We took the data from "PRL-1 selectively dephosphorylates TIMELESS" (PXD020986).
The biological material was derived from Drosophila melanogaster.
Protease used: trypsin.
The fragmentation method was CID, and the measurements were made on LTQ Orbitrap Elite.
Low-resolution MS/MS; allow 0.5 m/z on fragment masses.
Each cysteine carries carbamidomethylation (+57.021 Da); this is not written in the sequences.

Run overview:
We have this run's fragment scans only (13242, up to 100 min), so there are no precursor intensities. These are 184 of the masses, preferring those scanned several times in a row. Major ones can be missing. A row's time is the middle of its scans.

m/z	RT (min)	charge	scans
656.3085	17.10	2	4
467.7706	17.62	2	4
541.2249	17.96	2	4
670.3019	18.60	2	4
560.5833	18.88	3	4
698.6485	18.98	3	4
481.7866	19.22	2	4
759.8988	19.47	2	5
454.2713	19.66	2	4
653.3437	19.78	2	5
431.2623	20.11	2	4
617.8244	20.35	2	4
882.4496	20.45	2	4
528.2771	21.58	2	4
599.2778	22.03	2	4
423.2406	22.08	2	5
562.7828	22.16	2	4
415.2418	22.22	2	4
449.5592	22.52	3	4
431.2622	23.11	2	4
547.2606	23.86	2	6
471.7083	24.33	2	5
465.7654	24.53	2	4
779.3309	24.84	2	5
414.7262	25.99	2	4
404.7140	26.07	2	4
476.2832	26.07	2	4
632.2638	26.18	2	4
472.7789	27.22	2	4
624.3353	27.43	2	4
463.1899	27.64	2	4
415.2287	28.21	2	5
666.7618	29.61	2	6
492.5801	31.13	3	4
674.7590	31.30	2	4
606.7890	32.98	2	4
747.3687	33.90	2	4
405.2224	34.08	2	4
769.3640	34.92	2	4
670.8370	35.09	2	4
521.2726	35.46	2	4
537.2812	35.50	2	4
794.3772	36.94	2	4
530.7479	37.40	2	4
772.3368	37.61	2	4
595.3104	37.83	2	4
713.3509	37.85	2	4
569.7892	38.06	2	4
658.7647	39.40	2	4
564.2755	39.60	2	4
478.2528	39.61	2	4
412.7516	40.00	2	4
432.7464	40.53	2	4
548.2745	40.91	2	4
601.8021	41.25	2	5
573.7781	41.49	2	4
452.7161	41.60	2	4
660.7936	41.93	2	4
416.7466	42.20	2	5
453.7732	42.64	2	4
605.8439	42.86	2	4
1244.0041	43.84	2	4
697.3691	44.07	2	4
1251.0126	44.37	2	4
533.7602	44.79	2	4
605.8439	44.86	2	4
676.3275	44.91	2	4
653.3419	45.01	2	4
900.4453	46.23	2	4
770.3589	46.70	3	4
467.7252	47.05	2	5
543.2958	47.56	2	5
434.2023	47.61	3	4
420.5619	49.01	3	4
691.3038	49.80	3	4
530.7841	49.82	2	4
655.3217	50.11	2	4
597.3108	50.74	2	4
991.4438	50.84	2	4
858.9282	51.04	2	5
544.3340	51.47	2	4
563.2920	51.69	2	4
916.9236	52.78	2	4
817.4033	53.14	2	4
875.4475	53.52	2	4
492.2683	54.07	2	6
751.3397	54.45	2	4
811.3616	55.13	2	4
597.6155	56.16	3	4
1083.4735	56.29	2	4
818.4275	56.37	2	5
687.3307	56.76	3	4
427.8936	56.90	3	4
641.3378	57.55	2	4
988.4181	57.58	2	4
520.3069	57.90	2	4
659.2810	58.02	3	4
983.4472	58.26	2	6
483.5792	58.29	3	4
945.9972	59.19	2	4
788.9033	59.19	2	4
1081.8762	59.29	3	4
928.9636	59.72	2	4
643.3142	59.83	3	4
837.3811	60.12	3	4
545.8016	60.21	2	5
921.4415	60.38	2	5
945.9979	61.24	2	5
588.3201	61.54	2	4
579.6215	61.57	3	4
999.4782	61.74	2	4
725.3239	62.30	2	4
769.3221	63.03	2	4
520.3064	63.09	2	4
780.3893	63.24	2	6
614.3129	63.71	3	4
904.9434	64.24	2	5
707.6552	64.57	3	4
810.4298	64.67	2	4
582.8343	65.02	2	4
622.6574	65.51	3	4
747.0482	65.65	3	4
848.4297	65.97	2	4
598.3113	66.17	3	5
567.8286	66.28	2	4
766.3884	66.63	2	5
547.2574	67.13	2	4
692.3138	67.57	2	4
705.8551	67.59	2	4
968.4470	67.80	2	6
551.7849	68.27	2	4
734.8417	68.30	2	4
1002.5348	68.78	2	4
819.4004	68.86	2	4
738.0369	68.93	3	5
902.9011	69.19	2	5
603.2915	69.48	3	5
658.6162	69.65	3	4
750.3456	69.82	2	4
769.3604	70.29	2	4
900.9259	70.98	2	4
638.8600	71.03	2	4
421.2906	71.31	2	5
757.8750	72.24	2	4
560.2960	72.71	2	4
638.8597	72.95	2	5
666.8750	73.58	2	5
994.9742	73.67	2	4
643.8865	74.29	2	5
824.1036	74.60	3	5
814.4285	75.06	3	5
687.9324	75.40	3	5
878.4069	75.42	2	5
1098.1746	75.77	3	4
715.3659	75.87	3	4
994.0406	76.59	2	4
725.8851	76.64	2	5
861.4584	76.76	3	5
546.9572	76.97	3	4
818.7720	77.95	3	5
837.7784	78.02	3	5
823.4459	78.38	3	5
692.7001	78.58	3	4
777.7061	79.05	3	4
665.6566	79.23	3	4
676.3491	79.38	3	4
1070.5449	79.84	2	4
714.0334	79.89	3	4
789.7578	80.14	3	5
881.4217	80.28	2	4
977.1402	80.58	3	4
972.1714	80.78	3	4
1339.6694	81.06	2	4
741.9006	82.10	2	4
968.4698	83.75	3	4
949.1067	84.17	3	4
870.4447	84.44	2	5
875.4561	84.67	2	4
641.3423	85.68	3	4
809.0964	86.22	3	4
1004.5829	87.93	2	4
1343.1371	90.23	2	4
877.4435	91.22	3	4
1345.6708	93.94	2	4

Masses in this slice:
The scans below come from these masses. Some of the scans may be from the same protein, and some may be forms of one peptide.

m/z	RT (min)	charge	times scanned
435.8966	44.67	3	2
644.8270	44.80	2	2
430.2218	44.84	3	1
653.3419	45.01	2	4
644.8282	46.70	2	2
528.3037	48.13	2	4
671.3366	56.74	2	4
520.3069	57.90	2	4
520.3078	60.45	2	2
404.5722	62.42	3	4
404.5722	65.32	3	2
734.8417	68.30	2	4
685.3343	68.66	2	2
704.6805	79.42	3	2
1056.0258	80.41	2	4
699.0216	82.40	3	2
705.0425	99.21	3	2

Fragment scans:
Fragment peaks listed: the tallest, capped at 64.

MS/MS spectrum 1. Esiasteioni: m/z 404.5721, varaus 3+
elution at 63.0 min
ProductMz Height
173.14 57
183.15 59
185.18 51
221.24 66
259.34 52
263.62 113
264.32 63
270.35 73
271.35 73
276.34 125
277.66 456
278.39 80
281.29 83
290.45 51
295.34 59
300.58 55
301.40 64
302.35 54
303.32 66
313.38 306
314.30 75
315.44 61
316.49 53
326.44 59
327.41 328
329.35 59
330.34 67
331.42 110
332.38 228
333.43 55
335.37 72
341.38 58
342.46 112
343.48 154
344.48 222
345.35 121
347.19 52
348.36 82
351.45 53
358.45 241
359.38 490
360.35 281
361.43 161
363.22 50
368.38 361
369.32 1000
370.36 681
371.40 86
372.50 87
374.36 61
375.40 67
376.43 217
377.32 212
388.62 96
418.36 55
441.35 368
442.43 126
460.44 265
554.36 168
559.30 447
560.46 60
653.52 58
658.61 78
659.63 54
Fragment matches: 359.38 (y3 +AIR), 460.44 (y4 +T), 658.61 (y6 +VV), 441.35 (b3 +RM[+15.9949]H), 554.36 (b4 +L), 277.66 (b4++), 653.52 (b5 +V), 327.41 (b5++), 270.35 (y2-H2O), 341.38 (y3-H2O), 276.34 (a2)
Candidates:
* RM[+15.9949]HLVVTAIR | good
Source protein: Protein timeless (tim, P49021)

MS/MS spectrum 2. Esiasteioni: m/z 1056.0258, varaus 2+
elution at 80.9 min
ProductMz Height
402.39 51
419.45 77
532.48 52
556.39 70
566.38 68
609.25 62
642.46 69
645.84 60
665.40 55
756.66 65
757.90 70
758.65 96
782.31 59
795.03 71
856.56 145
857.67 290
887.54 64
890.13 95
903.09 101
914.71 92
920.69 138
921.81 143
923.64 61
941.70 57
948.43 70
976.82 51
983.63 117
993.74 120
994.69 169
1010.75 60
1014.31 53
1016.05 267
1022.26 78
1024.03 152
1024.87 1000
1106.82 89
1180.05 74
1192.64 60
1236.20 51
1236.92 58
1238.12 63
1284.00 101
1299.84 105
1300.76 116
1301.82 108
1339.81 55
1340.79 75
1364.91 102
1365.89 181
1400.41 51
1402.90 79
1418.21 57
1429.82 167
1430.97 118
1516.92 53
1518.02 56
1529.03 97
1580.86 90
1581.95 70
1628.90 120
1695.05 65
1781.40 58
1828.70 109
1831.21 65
Fragment matches: 419.45 (y4), 532.48 (y5 +L), 920.69 (y8 +M[+15.9949]QL), 1299.84 (y11 +ELH), 566.38 (b5-H2O), 665.40 (b6-H2O), 556.39 (a5)
Candidates:
* GYSYLVEELHM[+15.9949]QLLSNAK | good
Source protein: Protein timeless (tim, P49021)

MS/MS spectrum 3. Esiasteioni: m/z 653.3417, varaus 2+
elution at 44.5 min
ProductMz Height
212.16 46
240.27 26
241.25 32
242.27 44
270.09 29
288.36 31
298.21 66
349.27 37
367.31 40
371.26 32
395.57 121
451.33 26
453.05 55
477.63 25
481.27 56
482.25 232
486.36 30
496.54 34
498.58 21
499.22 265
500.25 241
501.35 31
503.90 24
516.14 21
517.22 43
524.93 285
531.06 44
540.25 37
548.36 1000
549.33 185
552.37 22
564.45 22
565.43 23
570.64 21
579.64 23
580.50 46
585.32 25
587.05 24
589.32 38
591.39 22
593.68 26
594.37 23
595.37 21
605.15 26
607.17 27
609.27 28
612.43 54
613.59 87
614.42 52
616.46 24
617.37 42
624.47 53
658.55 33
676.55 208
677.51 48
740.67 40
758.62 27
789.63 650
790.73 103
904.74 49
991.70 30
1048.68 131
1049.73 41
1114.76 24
Fragment matches: 288.36 (y2 +LR), 451.33 (y3 +Y), 548.36 (y4 +P), 676.55 (y5 +K), 789.63 (y6 +L), 395.57 (y6++), 991.70 (y8 +SD), 1048.68 (y9 +G), 524.93 (y9++), 517.22 (b5), 658.55 (y5-H2O), 240.27 (b2-H2O), 241.25 (b2-NH3), 298.21 (b3-NH3), 499.22 (b5-H2O), 612.43 (b6-H2O), 549.33 (y4 M+1), 677.51 (y5 M+1), 790.73 (y6 M+1), 1049.73 (y9 M+1)
Candidates:
* QEGSDLKPYLR | firm
Source protein: Protein timeless (tim, P49021)

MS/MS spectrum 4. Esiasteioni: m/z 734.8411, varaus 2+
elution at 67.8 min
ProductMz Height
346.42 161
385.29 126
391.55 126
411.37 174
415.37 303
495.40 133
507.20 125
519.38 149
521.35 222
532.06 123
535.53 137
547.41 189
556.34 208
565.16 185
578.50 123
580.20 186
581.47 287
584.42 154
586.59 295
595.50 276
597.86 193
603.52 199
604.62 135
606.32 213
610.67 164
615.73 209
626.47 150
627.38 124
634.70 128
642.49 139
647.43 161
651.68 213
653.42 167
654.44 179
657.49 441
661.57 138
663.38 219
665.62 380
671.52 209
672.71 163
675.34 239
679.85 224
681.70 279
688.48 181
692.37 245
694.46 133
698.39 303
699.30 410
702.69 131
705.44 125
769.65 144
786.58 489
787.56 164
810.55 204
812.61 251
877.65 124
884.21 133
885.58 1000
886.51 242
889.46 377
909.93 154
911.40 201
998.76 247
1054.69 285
Fragment matches: 415.37 (y3 +HMQ), 657.49 (y5 +EL), 786.58 (y6 +E), 885.58 (y7 +V), 998.76 (y8 +L), 581.47 (y9++ +Y), 584.42 (b5), 812.61 (b7 +VE), 1054.69 (b9 +EL), 787.56 (y6 M+1), 886.51 (y7 M+1)
Candidates:
* GYSYLVEELHMQ | firm
Source protein: Protein timeless (tim, P49021)

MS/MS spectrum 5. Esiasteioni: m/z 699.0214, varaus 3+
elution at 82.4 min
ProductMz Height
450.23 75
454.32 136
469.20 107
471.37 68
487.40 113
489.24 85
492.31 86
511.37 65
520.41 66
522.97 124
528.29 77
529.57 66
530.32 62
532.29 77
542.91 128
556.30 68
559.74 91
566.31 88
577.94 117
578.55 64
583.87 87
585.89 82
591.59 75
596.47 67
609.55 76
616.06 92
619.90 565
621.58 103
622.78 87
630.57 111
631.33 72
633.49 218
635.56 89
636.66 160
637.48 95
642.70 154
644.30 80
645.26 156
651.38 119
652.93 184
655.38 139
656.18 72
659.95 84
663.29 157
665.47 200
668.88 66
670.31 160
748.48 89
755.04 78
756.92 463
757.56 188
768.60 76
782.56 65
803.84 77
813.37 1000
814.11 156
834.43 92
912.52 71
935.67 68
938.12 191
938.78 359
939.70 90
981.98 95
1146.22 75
Fragment matches: 532.29 (y5), 645.26 (y6 +L), 577.94 (y10++), 642.70 (y11++ +E), 813.37 (y14++ +LVE), 938.12 (y16++ +SY), 596.47 (b10++), 782.56 (b13++ +MQL), 619.90 (y16-H2O+++), 566.31 (b5-H2O), 652.93 (b11-H2O++), 556.30 (a5), 655.38 (a6)
Candidates:
* GYSYLVEELHMQLLSNAK | firm
Source protein: Protein timeless (tim, P49021)

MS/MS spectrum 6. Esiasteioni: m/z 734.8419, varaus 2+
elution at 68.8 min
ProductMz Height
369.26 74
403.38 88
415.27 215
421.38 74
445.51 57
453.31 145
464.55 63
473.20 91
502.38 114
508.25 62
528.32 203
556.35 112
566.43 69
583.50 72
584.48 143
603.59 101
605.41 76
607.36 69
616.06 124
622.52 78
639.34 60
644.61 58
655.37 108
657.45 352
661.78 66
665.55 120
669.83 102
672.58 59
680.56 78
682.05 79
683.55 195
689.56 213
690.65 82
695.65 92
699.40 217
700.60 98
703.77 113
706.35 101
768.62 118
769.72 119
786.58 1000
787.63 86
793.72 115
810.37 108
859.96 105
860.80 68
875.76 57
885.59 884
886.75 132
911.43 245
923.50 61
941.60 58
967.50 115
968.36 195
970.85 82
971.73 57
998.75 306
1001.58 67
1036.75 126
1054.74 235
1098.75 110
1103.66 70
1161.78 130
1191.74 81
The same precursor as scan 4. Shared peaks include that scan's b5, b9, y3, y5, y6, y7 and y8.
Fragment matches: 415.27 (y3 +HMQ), 528.32 (y4 +L), 657.45 (y5 +E), 786.58 (y6 +E), 885.59 (y7 +V), 998.75 (y8 +L), 1161.78 (y9 +Y), 584.48 (b5), 683.55 (b6 +V), 941.60 (b8 +EE), 1054.74 (b9 +L), 1191.74 (b10 +H), 453.31 (b4-H2O), 566.43 (b5-H2O), 665.55 (b6-H2O), 1036.75 (b9-H2O), 787.63 (y6 M+1), 886.75 (y7 M+1)
Candidates:
* GYSYLVEELHMQ | firm
Source protein: Protein timeless (tim, P49021)

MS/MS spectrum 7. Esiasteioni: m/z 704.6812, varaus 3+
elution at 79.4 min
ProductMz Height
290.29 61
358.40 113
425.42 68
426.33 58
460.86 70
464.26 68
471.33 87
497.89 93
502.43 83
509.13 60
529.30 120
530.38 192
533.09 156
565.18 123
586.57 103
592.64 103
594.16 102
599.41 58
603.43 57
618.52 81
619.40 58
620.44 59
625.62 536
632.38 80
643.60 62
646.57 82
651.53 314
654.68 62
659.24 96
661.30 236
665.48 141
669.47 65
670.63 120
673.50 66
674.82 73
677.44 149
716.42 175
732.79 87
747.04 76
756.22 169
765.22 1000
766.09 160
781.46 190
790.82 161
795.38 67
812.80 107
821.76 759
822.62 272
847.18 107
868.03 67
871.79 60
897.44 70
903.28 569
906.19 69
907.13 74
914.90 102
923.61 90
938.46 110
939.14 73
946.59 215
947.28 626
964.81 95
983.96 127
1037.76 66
Compared with scan 5, this peptide measures about 16.98 Da heavier. Moved by the same mass, divided by the ion's charge: scan 5's b13++ to 790.82, y10++ to 586.57, y14++ to 821.76, y16++ to 946.59.
Fragment matches: 533.09 (y5), 646.57 (y6 +L), 586.57 (y10++), 765.22 (y13++ +VEE), 821.76 (y14++ +L), 903.28 (y15++ +Y), 946.59 (y16++ +S), 790.82 (b13++), 847.18 (b14++ +L), 983.96 (b17++ +SN[+0.9840]A), 781.46 (b13-H2O++), 471.33 (b4 or b8++)
Candidates:
* GYSYLVEELHM[+15.9949]QLLSN[+0.9840]AK | good
Source protein: Protein timeless (tim, P49021)

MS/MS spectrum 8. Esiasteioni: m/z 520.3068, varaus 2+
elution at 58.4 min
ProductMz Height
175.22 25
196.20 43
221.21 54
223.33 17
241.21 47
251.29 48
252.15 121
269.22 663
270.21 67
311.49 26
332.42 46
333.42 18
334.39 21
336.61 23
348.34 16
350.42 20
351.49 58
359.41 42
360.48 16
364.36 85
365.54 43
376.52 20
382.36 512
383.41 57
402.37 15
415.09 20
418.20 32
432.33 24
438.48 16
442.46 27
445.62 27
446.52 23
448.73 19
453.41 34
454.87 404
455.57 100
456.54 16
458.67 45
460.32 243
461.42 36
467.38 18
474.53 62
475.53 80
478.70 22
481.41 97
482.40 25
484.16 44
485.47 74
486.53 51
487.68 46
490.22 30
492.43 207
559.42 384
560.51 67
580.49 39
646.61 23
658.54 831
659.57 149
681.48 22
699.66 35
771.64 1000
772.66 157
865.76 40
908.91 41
Relative to scan 1, this peptide measures about 172.10 Da lighter. Recurring here: scan 1's y3, y4 and y6. Moved by the same mass: scan 1's b3 to 269.22 (b2 here), b4 to 382.36 (b3 here), b5 to 481.41 (b4 here).
Fragment matches: 175.22 (y1 +R), 359.41 (y3 +AI), 460.32 (y4 +T), 559.42 (y5 +V), 658.54 (y6 +V), 771.64 (y7 +L), 454.87 (y8++ +H), 269.22 (b2 +MH), 382.36 (b3 +L), 481.41 (b4 +V), 580.49 (b5 +V), 681.48 (b6 +T), 442.46 (y4-H2O), 251.29 (b2-H2O), 252.15 (b2-NH3), 364.36 (b3-H2O), 241.21 (a2), 453.41 (a4), 383.41 (b3 M+1), 461.42 (y4 M+1), 482.40 (b4 M+1), 560.51 (y5 M+1), 659.57 (y6 M+1), 772.66 (y7 M+1)
Candidates:
* MHLVVTAIR | firm
Source protein: Protein timeless (tim, P49021)

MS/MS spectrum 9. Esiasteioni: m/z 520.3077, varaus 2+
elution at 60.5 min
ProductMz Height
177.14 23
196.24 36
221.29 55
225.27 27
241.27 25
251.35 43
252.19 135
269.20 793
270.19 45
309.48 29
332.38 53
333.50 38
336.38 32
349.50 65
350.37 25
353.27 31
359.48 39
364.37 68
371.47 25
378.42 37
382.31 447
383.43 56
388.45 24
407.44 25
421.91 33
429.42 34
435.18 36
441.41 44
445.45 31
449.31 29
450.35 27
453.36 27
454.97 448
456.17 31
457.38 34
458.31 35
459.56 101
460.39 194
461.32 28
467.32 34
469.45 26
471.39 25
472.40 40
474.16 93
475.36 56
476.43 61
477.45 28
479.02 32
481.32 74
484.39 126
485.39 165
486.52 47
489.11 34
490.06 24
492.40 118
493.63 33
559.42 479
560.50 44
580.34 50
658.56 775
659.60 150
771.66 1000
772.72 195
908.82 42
Same precursor as scan 8, but 2 min later. The peaks in common include that scan's b3, b4, b5, y4, y5, y6, y7 and y8++.
Fragment matches: 460.39 (y4), 559.42 (y5 +V), 658.56 (y6 +V), 771.66 (y7 +L), 454.97 (y8++ +H), 269.20 (b2 +MH), 382.31 (b3 +L), 481.32 (b4 +V), 580.34 (b5 +V), 252.19 (b2-NH3), 453.36 (a4), 383.43 (b3 M+1), 461.32 (y4 M+1), 560.50 (y5 M+1), 659.60 (y6 M+1), 772.72 (y7 M+1)
Candidates:
* MHLVVTAIR | firm
Source protein: Protein timeless (tim, P49021)

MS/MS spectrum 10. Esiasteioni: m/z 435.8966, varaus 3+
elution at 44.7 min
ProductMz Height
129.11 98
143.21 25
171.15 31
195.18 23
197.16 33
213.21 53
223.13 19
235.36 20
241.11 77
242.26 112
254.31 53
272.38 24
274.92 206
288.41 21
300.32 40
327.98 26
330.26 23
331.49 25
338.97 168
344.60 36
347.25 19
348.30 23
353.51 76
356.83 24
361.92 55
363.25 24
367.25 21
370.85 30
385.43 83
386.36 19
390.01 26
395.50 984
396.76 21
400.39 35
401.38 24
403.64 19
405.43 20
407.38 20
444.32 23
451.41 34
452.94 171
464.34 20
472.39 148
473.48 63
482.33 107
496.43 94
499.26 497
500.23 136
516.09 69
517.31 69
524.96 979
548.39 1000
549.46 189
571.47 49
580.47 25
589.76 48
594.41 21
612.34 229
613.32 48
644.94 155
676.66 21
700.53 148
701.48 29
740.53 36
The same neutral mass as scan 3, at another charge and at about the same time. Recurring here: scan 3's b5, y3, y4, y6++ and y9++.
Fragment matches: 451.41 (y3 +YLR), 548.39 (y4 +P), 274.92 (y4++), 338.97 (y5++ +K), 395.50 (y6++ +L), 452.94 (y7++ +D), 496.43 (y8++ +S), 524.96 (y9++ +G), 517.31 (b5), 241.11 (b2-NH3), 499.26 (b5-H2O), 612.34 (b6-H2O), 500.23 (b5-H2O M+1), 549.46 (y4 M+1), 613.32 (b6-H2O M+1)
Candidates:
* QEGSDLKPYLR | firm
Source protein: Protein timeless (tim, P49021)

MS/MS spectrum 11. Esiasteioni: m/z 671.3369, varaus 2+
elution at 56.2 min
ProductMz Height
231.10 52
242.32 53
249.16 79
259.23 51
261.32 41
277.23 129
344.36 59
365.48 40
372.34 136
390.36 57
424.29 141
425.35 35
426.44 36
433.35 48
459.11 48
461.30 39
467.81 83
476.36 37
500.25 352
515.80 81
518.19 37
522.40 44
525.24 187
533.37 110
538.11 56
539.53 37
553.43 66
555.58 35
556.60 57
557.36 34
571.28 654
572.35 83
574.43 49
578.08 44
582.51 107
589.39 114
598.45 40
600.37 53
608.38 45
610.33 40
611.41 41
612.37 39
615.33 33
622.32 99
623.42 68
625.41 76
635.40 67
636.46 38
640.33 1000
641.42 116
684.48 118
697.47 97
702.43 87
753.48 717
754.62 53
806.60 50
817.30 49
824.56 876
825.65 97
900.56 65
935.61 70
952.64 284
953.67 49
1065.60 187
Fragment matches: 261.32 (y2 +NK), 424.29 (y3 +Y), 525.24 (y4 +T), 640.33 (y5 +D), 753.48 (y6 +I), 824.56 (y7 +A), 952.64 (y8 +Q), 1065.60 (y9 +L), 533.37 (y9++), 277.23 (b2 +EF), 390.36 (b3 +L), 589.39 (b5 +QA), 702.43 (b6 +I), 622.32 (y5-H2O), 935.61 (y8-NH3), 467.81 (y8-H2O++), 259.23 (b2-H2O), 372.34 (b3-H2O), 500.25 (b4-H2O), 571.28 (b5-H2O), 684.48 (b6-H2O), 900.56 (b8-H2O), 249.16 (a2), 425.35 (y3 M+1), 641.42 (y5 M+1), 754.62 (y6 M+1), 825.65 (y7 M+1), 953.67 (y8 M+1)
Candidates:
* EFLQAIDTYNK | firm
Source protein: Protein timeless (tim, P49021)

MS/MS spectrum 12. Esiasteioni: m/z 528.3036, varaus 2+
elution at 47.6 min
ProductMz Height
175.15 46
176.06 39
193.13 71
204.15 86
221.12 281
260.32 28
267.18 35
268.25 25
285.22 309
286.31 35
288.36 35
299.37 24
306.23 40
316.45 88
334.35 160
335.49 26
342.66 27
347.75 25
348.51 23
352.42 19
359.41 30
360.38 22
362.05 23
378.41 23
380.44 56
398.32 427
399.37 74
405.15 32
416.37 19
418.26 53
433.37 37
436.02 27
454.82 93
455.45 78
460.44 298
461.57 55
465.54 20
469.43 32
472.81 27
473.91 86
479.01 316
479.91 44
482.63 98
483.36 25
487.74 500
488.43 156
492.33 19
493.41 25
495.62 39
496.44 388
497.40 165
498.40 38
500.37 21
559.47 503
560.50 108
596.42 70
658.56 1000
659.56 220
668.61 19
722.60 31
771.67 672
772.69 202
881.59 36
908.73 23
Against scan 9, this peptide measures about 15.99 Da heavier. Shared peaks include that scan's y4, y5, y6, y7 and y8++. Moved by the same mass: that scan's b2 to 285.22, b3 to 398.32, b4 to 497.40, b5 to 596.42.
Fragment matches: 175.15 (y1 +R), 288.36 (y2 +I), 359.41 (y3 +A), 460.44 (y4 +T), 559.47 (y5 +V), 658.56 (y6 +V), 771.67 (y7 +L), 908.73 (y8 +H), 454.82 (y8++), 285.22 (b2 +M[+15.9949]H), 398.32 (b3 +L), 497.40 (b4 +V), 596.42 (b5 +V), 881.59 (b8 +TAI), 267.18 (b2-H2O), 380.44 (b3-H2O), 469.43 (a4), 399.37 (b3 M+1), 461.57 (y4 M+1), 498.40 (b4 M+1), 560.50 (y5 M+1), 659.56 (y6 M+1), 772.69 (y7 M+1)
Candidates:
* M[+15.9949]HLVVTAIR | firm
Source protein: Protein timeless (tim, P49021)

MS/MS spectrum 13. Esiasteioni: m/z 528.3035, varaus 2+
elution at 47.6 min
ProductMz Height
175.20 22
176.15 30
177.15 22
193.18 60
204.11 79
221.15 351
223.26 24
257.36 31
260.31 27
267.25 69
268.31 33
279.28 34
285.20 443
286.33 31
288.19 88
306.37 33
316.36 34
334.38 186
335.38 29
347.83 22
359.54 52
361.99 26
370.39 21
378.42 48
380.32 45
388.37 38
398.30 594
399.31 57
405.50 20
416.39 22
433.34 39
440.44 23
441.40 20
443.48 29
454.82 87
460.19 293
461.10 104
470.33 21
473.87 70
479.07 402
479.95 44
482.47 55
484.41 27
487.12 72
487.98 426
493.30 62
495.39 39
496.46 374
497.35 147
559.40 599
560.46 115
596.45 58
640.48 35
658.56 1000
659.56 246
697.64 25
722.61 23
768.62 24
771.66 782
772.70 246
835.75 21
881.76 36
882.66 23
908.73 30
Same precursor as scan 12 and at about the same time. The peaks in common include that scan's y1, y2, y4, y5, y6, y7, y8 and y8++.
Fragment matches: 175.20 (y1 +R), 288.19 (y2 +I), 460.19 (y4 +TA), 559.40 (y5 +V), 658.56 (y6 +V), 771.66 (y7 +L), 908.73 (y8 +H), 454.82 (y8++), 285.20 (b2 +M[+15.9949]H), 398.30 (b3 +L), 497.35 (b4 +V), 596.45 (b5 +V), 768.62 (b7 +TA), 640.48 (y6-H2O), 267.25 (b2-H2O), 380.32 (b3-H2O), 399.31 (b3 M+1), 461.10 (y4 M+1), 560.46 (y5 M+1), 659.56 (y6 M+1), 772.70 (y7 M+1)
Candidates:
* M[+15.9949]HLVVTAIR | firm
Source protein: Protein timeless (tim, P49021)

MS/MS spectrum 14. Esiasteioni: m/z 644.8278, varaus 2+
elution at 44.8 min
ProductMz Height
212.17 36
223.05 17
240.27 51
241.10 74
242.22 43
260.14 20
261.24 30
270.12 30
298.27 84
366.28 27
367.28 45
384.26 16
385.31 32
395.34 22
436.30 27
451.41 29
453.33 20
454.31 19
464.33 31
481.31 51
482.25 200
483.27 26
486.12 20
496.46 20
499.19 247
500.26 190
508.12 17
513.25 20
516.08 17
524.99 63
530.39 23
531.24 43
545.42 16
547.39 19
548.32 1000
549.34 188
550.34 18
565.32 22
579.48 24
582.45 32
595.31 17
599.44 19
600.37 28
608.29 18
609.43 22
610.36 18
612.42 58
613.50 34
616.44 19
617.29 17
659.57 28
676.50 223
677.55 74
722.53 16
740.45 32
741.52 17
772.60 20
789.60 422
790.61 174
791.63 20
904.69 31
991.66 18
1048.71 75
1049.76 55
Relative to scan 10, the neutral mass is about 17.03 Da lighter. Recurring here: scan 10's y3, y4, y6++, y8++ and y9++.
Fragment matches: 451.41 (y3 +YLR), 548.32 (y4 +P), 676.50 (y5 +K), 789.60 (y6 +L), 395.34 (y6++), 904.69 (y7 +D), 496.46 (y8++ +S), 1048.71 (y9 +G), 524.99 (y9++), 241.10 (b2 +[-17.0265]-QE), 298.27 (b3 +G), 385.31 (b4 +S), 530.39 (y4-H2O), 659.57 (y5-NH3), 772.60 (y6-NH3), 367.28 (b4-H2O), 482.25 (b5-H2O), 270.12 (a3), 549.34 (y4 M+1), 677.55 (y5 M+1), 790.61 (y6 M+1), 1049.76 (y9 M+1)
Candidates:
* [-17.0265]-QEGSDLKPYLR | firm
Source protein: Protein timeless (tim, P49021)

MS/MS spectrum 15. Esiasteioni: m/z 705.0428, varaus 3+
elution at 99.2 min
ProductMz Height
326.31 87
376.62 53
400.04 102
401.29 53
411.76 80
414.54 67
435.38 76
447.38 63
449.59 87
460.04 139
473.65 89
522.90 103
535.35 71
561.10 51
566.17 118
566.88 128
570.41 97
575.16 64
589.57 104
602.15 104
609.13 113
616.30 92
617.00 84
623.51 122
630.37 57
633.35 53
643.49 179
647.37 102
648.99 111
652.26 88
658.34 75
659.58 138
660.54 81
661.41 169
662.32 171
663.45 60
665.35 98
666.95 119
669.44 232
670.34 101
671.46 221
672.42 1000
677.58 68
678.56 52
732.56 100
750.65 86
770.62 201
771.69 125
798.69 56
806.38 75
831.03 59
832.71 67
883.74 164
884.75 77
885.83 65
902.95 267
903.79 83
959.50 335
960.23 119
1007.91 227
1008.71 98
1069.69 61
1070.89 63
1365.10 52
Fragment matches: 570.41 (y4), 671.46 (y5 +T), 770.62 (y6 +V), 883.74 (y7 +L), 1069.69 (y8 +W), 535.35 (y8++), 609.13 (y9++ +F), 902.95 (y14++), 959.50 (y15++ +I), 1007.91 (y16++ +P), 750.65 (b7), 449.59 (b8++ +F), 522.90 (b9++ +F), 732.56 (b7-H2O), 672.42 (b11++ or y16+++), 771.69 (y6 M+1), 884.75 (y7 M+1)
Candidates:
* VPIDTSHFFWLVTYFLK | firm
Source protein: Protein timeless (tim, P49021)

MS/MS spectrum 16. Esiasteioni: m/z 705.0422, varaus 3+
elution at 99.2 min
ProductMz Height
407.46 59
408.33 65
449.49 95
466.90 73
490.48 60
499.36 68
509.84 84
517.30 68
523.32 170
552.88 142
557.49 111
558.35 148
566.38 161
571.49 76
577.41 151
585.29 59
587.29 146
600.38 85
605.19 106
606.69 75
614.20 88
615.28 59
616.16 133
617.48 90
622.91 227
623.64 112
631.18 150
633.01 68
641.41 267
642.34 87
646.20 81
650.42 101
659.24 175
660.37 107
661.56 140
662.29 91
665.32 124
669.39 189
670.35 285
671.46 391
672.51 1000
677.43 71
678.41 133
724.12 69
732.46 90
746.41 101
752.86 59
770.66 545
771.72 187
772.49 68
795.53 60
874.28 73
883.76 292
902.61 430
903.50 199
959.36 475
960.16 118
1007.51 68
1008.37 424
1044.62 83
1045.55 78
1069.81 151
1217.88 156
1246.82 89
Same precursor as scan 15 and at about the same time. The peaks in common include scan 15's b8++, y5, y6, y7, y8, y14++ and y15++.
Fragment matches: 671.46 (y5), 770.66 (y6 +V), 883.76 (y7 +L), 1069.81 (y8 +W), 902.61 (y14++), 959.36 (y15++ +I), 449.49 (b8++), 1044.62 (b9 +F), 616.16 (b10++ +W), 732.46 (b7-H2O), 672.51 (b11++ or y16+++), 771.72 (y6 M+1)
Candidates:
* VPIDTSHFFWLVTYFLK | firm
Source protein: Protein timeless (tim, P49021)

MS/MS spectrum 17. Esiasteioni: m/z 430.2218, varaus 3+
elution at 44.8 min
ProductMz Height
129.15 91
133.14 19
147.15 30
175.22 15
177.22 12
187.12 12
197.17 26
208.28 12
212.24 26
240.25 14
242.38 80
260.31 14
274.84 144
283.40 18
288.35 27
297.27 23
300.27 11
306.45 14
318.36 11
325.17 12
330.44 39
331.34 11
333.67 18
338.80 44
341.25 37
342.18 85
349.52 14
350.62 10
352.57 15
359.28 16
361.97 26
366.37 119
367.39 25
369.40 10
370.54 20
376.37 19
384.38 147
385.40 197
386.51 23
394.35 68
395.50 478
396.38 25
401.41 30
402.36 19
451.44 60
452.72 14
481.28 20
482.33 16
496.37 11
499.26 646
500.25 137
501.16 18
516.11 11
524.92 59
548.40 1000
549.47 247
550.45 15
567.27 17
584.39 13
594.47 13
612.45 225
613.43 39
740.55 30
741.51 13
The same neutral mass as scan 14, at another charge and at about the same time. The peaks in common include scan 14's b4, y3, y4, y6++ and y9++.
Fragment matches: 288.35 (y2 +LR), 451.44 (y3 +Y), 548.40 (y4 +P), 274.84 (y4++), 338.80 (y5++ +K), 395.50 (y6++ +L), 524.92 (y9++ +GSD), 385.40 (b4), 613.43 (b6 +DL), 386.51 (b4 M+1), 549.47 (y4 M+1)
Candidates:
* [-17.0265]-QEGSDLKPYLR | firm
Source protein: Protein timeless (tim, P49021)

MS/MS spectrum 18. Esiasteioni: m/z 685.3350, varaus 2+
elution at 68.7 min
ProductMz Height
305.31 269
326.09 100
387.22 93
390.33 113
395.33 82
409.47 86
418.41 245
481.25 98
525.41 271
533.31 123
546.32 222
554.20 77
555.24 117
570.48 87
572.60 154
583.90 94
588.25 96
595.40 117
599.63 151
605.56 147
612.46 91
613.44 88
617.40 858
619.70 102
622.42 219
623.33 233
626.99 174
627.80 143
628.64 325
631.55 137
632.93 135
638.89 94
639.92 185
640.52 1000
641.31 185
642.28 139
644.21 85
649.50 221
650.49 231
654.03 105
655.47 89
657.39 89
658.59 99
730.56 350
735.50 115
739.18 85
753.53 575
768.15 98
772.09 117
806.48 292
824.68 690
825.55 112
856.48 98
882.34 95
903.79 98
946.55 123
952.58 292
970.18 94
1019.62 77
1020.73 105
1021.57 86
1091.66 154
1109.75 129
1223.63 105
Against scan 11, this peptide measures about 28.00 Da heavier. Recurring here: scan 11's y4, y5, y6, y7 and y8. Shifted by that mass: that scan's b2 to 305.31, b3 to 418.41, b5 to 617.40, b6 to 730.56.
Fragment matches: 525.41 (y4), 640.52 (y5 +D), 753.53 (y6 +I), 824.68 (y7 +A), 952.58 (y8 +Q), 305.31 (b2 +[+27.9949]-EF), 418.41 (b3 +L), 546.32 (b4 +Q), 617.40 (b5 +A), 730.56 (b6 +I), 946.55 (b8 +DT), 1109.75 (b9 +Y), 1223.63 (b10 +N), 622.42 (y5-H2O), 735.50 (y6-H2O), 1091.66 (b9-H2O), 390.33 (a3), 825.55 (y7 M+1)
Candidates:
* [+27.9949]-EFLQAIDTYNK | good
Source protein: Protein timeless (tim, P49021)

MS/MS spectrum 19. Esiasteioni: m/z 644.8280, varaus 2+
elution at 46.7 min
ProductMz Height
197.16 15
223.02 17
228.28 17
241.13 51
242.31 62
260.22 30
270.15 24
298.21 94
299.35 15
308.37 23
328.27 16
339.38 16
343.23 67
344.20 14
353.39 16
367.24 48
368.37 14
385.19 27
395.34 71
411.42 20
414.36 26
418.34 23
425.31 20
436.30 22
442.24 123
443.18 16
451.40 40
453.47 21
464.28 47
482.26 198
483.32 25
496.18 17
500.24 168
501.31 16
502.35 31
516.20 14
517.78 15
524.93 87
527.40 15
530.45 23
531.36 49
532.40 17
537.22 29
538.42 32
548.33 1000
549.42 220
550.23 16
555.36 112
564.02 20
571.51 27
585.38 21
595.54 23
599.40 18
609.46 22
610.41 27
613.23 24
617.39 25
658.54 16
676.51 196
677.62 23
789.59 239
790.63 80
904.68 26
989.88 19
Same precursor as scan 14, but 2 min later. Recurring here: that scan's b4, y3, y4, y5, y6, y6++, y7 and y9++.
Fragment matches: 451.40 (y3 +YLR), 548.33 (y4 +P), 676.51 (y5 +K), 789.59 (y6 +L), 395.34 (y6++), 904.68 (y7 +D), 524.93 (y9++ +GS), 241.13 (b2 +[-17.0265]-QE), 298.21 (b3 +G), 385.19 (b4 +S), 500.24 (b5 +D), 613.23 (b6 +L), 530.45 (y4-H2O), 531.36 (y4-NH3), 367.24 (b4-H2O), 482.26 (b5-H2O), 270.15 (a3), 585.38 (a6), 368.37 (b4-H2O M+1), 501.31 (b5 M+1), 532.40 (y4-NH3 M+1), 549.42 (y4 M+1), 677.62 (y5 M+1), 790.63 (y6 M+1)
Candidates:
* [-17.0265]-QEGSDLKPYLR | firm
Source protein: Protein timeless (tim, P49021)

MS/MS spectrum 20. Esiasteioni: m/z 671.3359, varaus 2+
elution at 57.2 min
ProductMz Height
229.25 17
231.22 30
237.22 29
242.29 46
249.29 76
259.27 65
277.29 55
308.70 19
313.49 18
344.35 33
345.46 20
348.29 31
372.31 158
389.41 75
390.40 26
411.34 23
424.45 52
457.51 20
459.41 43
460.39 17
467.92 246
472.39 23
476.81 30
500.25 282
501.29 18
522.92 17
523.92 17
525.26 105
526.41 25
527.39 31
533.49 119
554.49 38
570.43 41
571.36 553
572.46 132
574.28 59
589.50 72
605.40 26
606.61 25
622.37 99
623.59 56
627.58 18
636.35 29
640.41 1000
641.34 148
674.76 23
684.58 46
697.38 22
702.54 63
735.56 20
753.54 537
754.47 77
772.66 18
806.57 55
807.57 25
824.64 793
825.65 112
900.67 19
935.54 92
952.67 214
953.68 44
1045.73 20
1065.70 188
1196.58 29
The same precursor as scan 11. Shared peaks include scan 11's y3, y4, y5, y6, y7, y8, y9 and y9++.
Fragment matches: 424.45 (y3 +YNK), 525.26 (y4 +T), 640.41 (y5 +D), 753.54 (y6 +I), 824.64 (y7 +A), 952.67 (y8 +Q), 1065.70 (y9 +L), 533.49 (y9++), 277.29 (b2 +EF), 589.50 (b5 +LQA), 702.54 (b6 +I), 622.37 (y5-H2O), 735.56 (y6-H2O), 806.57 (y7-H2O), 935.54 (y8-NH3), 467.92 (y8-H2O++), 259.27 (b2-H2O), 372.31 (b3-H2O), 500.25 (b4-H2O), 571.36 (b5-H2O), 684.58 (b6-H2O), 249.29 (a2), 526.41 (y4 M+1), 641.34 (y5 M+1), 754.47 (y6 M+1), 825.65 (y7 M+1), 953.68 (y8 M+1)
Candidates:
* EFLQAIDTYNK | firm
Source protein: Protein timeless (tim, P49021)

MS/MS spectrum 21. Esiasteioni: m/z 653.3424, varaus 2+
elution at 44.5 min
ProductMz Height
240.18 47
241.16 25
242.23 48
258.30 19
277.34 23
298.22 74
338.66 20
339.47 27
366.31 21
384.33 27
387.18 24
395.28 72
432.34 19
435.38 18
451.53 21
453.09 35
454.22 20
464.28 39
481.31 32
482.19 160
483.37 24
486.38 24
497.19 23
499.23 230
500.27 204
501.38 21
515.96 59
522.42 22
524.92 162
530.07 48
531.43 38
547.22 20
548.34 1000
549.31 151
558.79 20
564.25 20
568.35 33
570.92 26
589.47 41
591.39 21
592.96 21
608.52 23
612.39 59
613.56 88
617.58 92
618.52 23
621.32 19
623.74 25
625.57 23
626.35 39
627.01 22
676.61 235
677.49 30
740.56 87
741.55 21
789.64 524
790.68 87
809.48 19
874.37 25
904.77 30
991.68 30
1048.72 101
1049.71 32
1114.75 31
Same precursor as scan 3 and at about the same time. Shared peaks include that scan's y3, y4, y5, y6, y8, y9 and y9++.
Fragment matches: 451.53 (y3 +YLR), 548.34 (y4 +P), 676.61 (y5 +K), 789.64 (y6 +L), 904.77 (y7 +D), 991.68 (y8 +S), 1048.72 (y9 +G), 524.92 (y9++), 589.47 (y10++ +E), 258.30 (b2 +QE), 531.43 (y4-NH3), 240.18 (b2-H2O), 298.22 (b3-NH3), 384.33 (b4-H2O), 499.23 (b5-H2O), 612.39 (b6-H2O), 740.56 (b7-H2O), 1114.75 (b10-NH3), 549.31 (y4 M+1), 677.49 (y5 M+1), 790.68 (y6 M+1), 1049.71 (y9 M+1)
Candidates:
* QEGSDLKPYLR | firm
Source protein: Protein timeless (tim, P49021)

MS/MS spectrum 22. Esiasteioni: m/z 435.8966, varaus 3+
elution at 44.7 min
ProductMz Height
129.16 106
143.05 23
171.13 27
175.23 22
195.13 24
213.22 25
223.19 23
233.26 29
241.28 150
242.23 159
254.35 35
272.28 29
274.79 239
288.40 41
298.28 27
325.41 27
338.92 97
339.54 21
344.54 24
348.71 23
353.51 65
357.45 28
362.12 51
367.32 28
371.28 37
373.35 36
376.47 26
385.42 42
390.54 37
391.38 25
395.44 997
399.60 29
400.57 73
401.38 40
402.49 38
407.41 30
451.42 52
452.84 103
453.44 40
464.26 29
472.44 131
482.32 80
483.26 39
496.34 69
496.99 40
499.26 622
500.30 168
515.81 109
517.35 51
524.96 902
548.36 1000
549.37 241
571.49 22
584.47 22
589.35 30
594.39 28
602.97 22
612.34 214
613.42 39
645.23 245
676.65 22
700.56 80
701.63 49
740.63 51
Same precursor as scan 10 and at about the same time. Recurring here: scan 10's b5, y3, y4, y4++, y5++, y6++, y7++ and y9++.
Fragment matches: 175.23 (y1 +R), 288.40 (y2 +L), 451.42 (y3 +Y), 548.36 (y4 +P), 274.79 (y4++), 676.65 (y5 +K), 338.92 (y5++), 395.44 (y6++ +L), 452.84 (y7++ +D), 524.96 (y9++ +GS), 517.35 (b5), 515.81 (y9-H2O++), 241.28 (b2-NH3), 499.26 (b5-H2O), 612.34 (b6-H2O), 500.30 (b5-H2O M+1), 549.37 (y4 M+1), 613.42 (b6-H2O M+1)
Candidates:
* QEGSDLKPYLR | firm
Source protein: Protein timeless (tim, P49021)

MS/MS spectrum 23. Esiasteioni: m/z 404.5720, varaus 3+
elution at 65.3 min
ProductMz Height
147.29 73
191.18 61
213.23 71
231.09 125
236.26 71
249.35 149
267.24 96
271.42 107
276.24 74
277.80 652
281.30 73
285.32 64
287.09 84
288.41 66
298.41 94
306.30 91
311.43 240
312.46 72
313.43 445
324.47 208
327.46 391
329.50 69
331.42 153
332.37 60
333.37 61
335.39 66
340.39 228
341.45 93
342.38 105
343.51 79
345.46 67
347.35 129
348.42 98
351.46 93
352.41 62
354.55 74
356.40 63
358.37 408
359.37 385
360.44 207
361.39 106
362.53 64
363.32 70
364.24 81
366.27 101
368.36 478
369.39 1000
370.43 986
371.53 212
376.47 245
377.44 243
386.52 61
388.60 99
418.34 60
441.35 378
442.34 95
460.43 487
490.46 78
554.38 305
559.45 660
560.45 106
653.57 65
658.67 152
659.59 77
Same precursor as scan 1, but 2 min later. Shared peaks include that scan's b3, b4, b4++, b5, b5++, y3, y4 and y6.
Fragment matches: 288.41 (y2 +IR), 359.37 (y3 +A), 460.43 (y4 +T), 559.45 (y5 +V), 658.67 (y6 +V), 386.52 (y7++ +L), 441.35 (b3 +RM[+15.9949]H), 554.38 (b4 +L), 277.80 (b4++), 653.57 (b5 +V), 327.46 (b5++), 342.38 (y3-NH3), 276.24 (a2), 442.34 (b3 M+1), 560.45 (y5 M+1), 659.59 (y6 M+1)
Candidates:
* RM[+15.9949]HLVVTAIR | firm
Source protein: Protein timeless (tim, P49021)

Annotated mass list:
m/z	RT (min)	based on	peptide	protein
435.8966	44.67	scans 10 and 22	QEGSDLKPYLR	tim
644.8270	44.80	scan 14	[-17.0265]-QEGSDLKPYLR	tim
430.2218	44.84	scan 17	[-17.0265]-QEGSDLKPYLR	tim
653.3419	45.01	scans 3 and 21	QEGSDLKPYLR	tim
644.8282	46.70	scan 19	[-17.0265]-QEGSDLKPYLR	tim
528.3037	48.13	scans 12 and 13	M[+15.9949]HLVVTAIR	tim
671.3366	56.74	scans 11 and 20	EFLQAIDTYNK	tim
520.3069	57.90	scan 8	MHLVVTAIR	tim
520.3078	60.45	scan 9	MHLVVTAIR	tim
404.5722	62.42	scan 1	RM[+15.9949]HLVVTAIR	tim
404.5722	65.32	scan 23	RM[+15.9949]HLVVTAIR	tim
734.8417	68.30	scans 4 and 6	GYSYLVEELHMQ	tim
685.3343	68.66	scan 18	[+27.9949]-EFLQAIDTYNK	tim
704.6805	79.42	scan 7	GYSYLVEELHM[+15.9949]QLLSN[+0.9840]AK	tim
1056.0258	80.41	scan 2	GYSYLVEELHM[+15.9949]QLLSNAK	tim
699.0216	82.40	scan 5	GYSYLVEELHMQLLSNAK	tim
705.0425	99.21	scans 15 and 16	VPIDTSHFFWLVTYFLK	tim

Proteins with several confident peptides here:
- Scans 1, 2, 3, 4, 5, 6, 7, 8, 9, 10, 11, 12, 13, 14, 15, 16, 17, 18, 19, 20, 21, 22 and 23: 7 peptides of Protein timeless (tim, P49021). These scans cover residues 596-630 and 671-702 of its 1398 residues.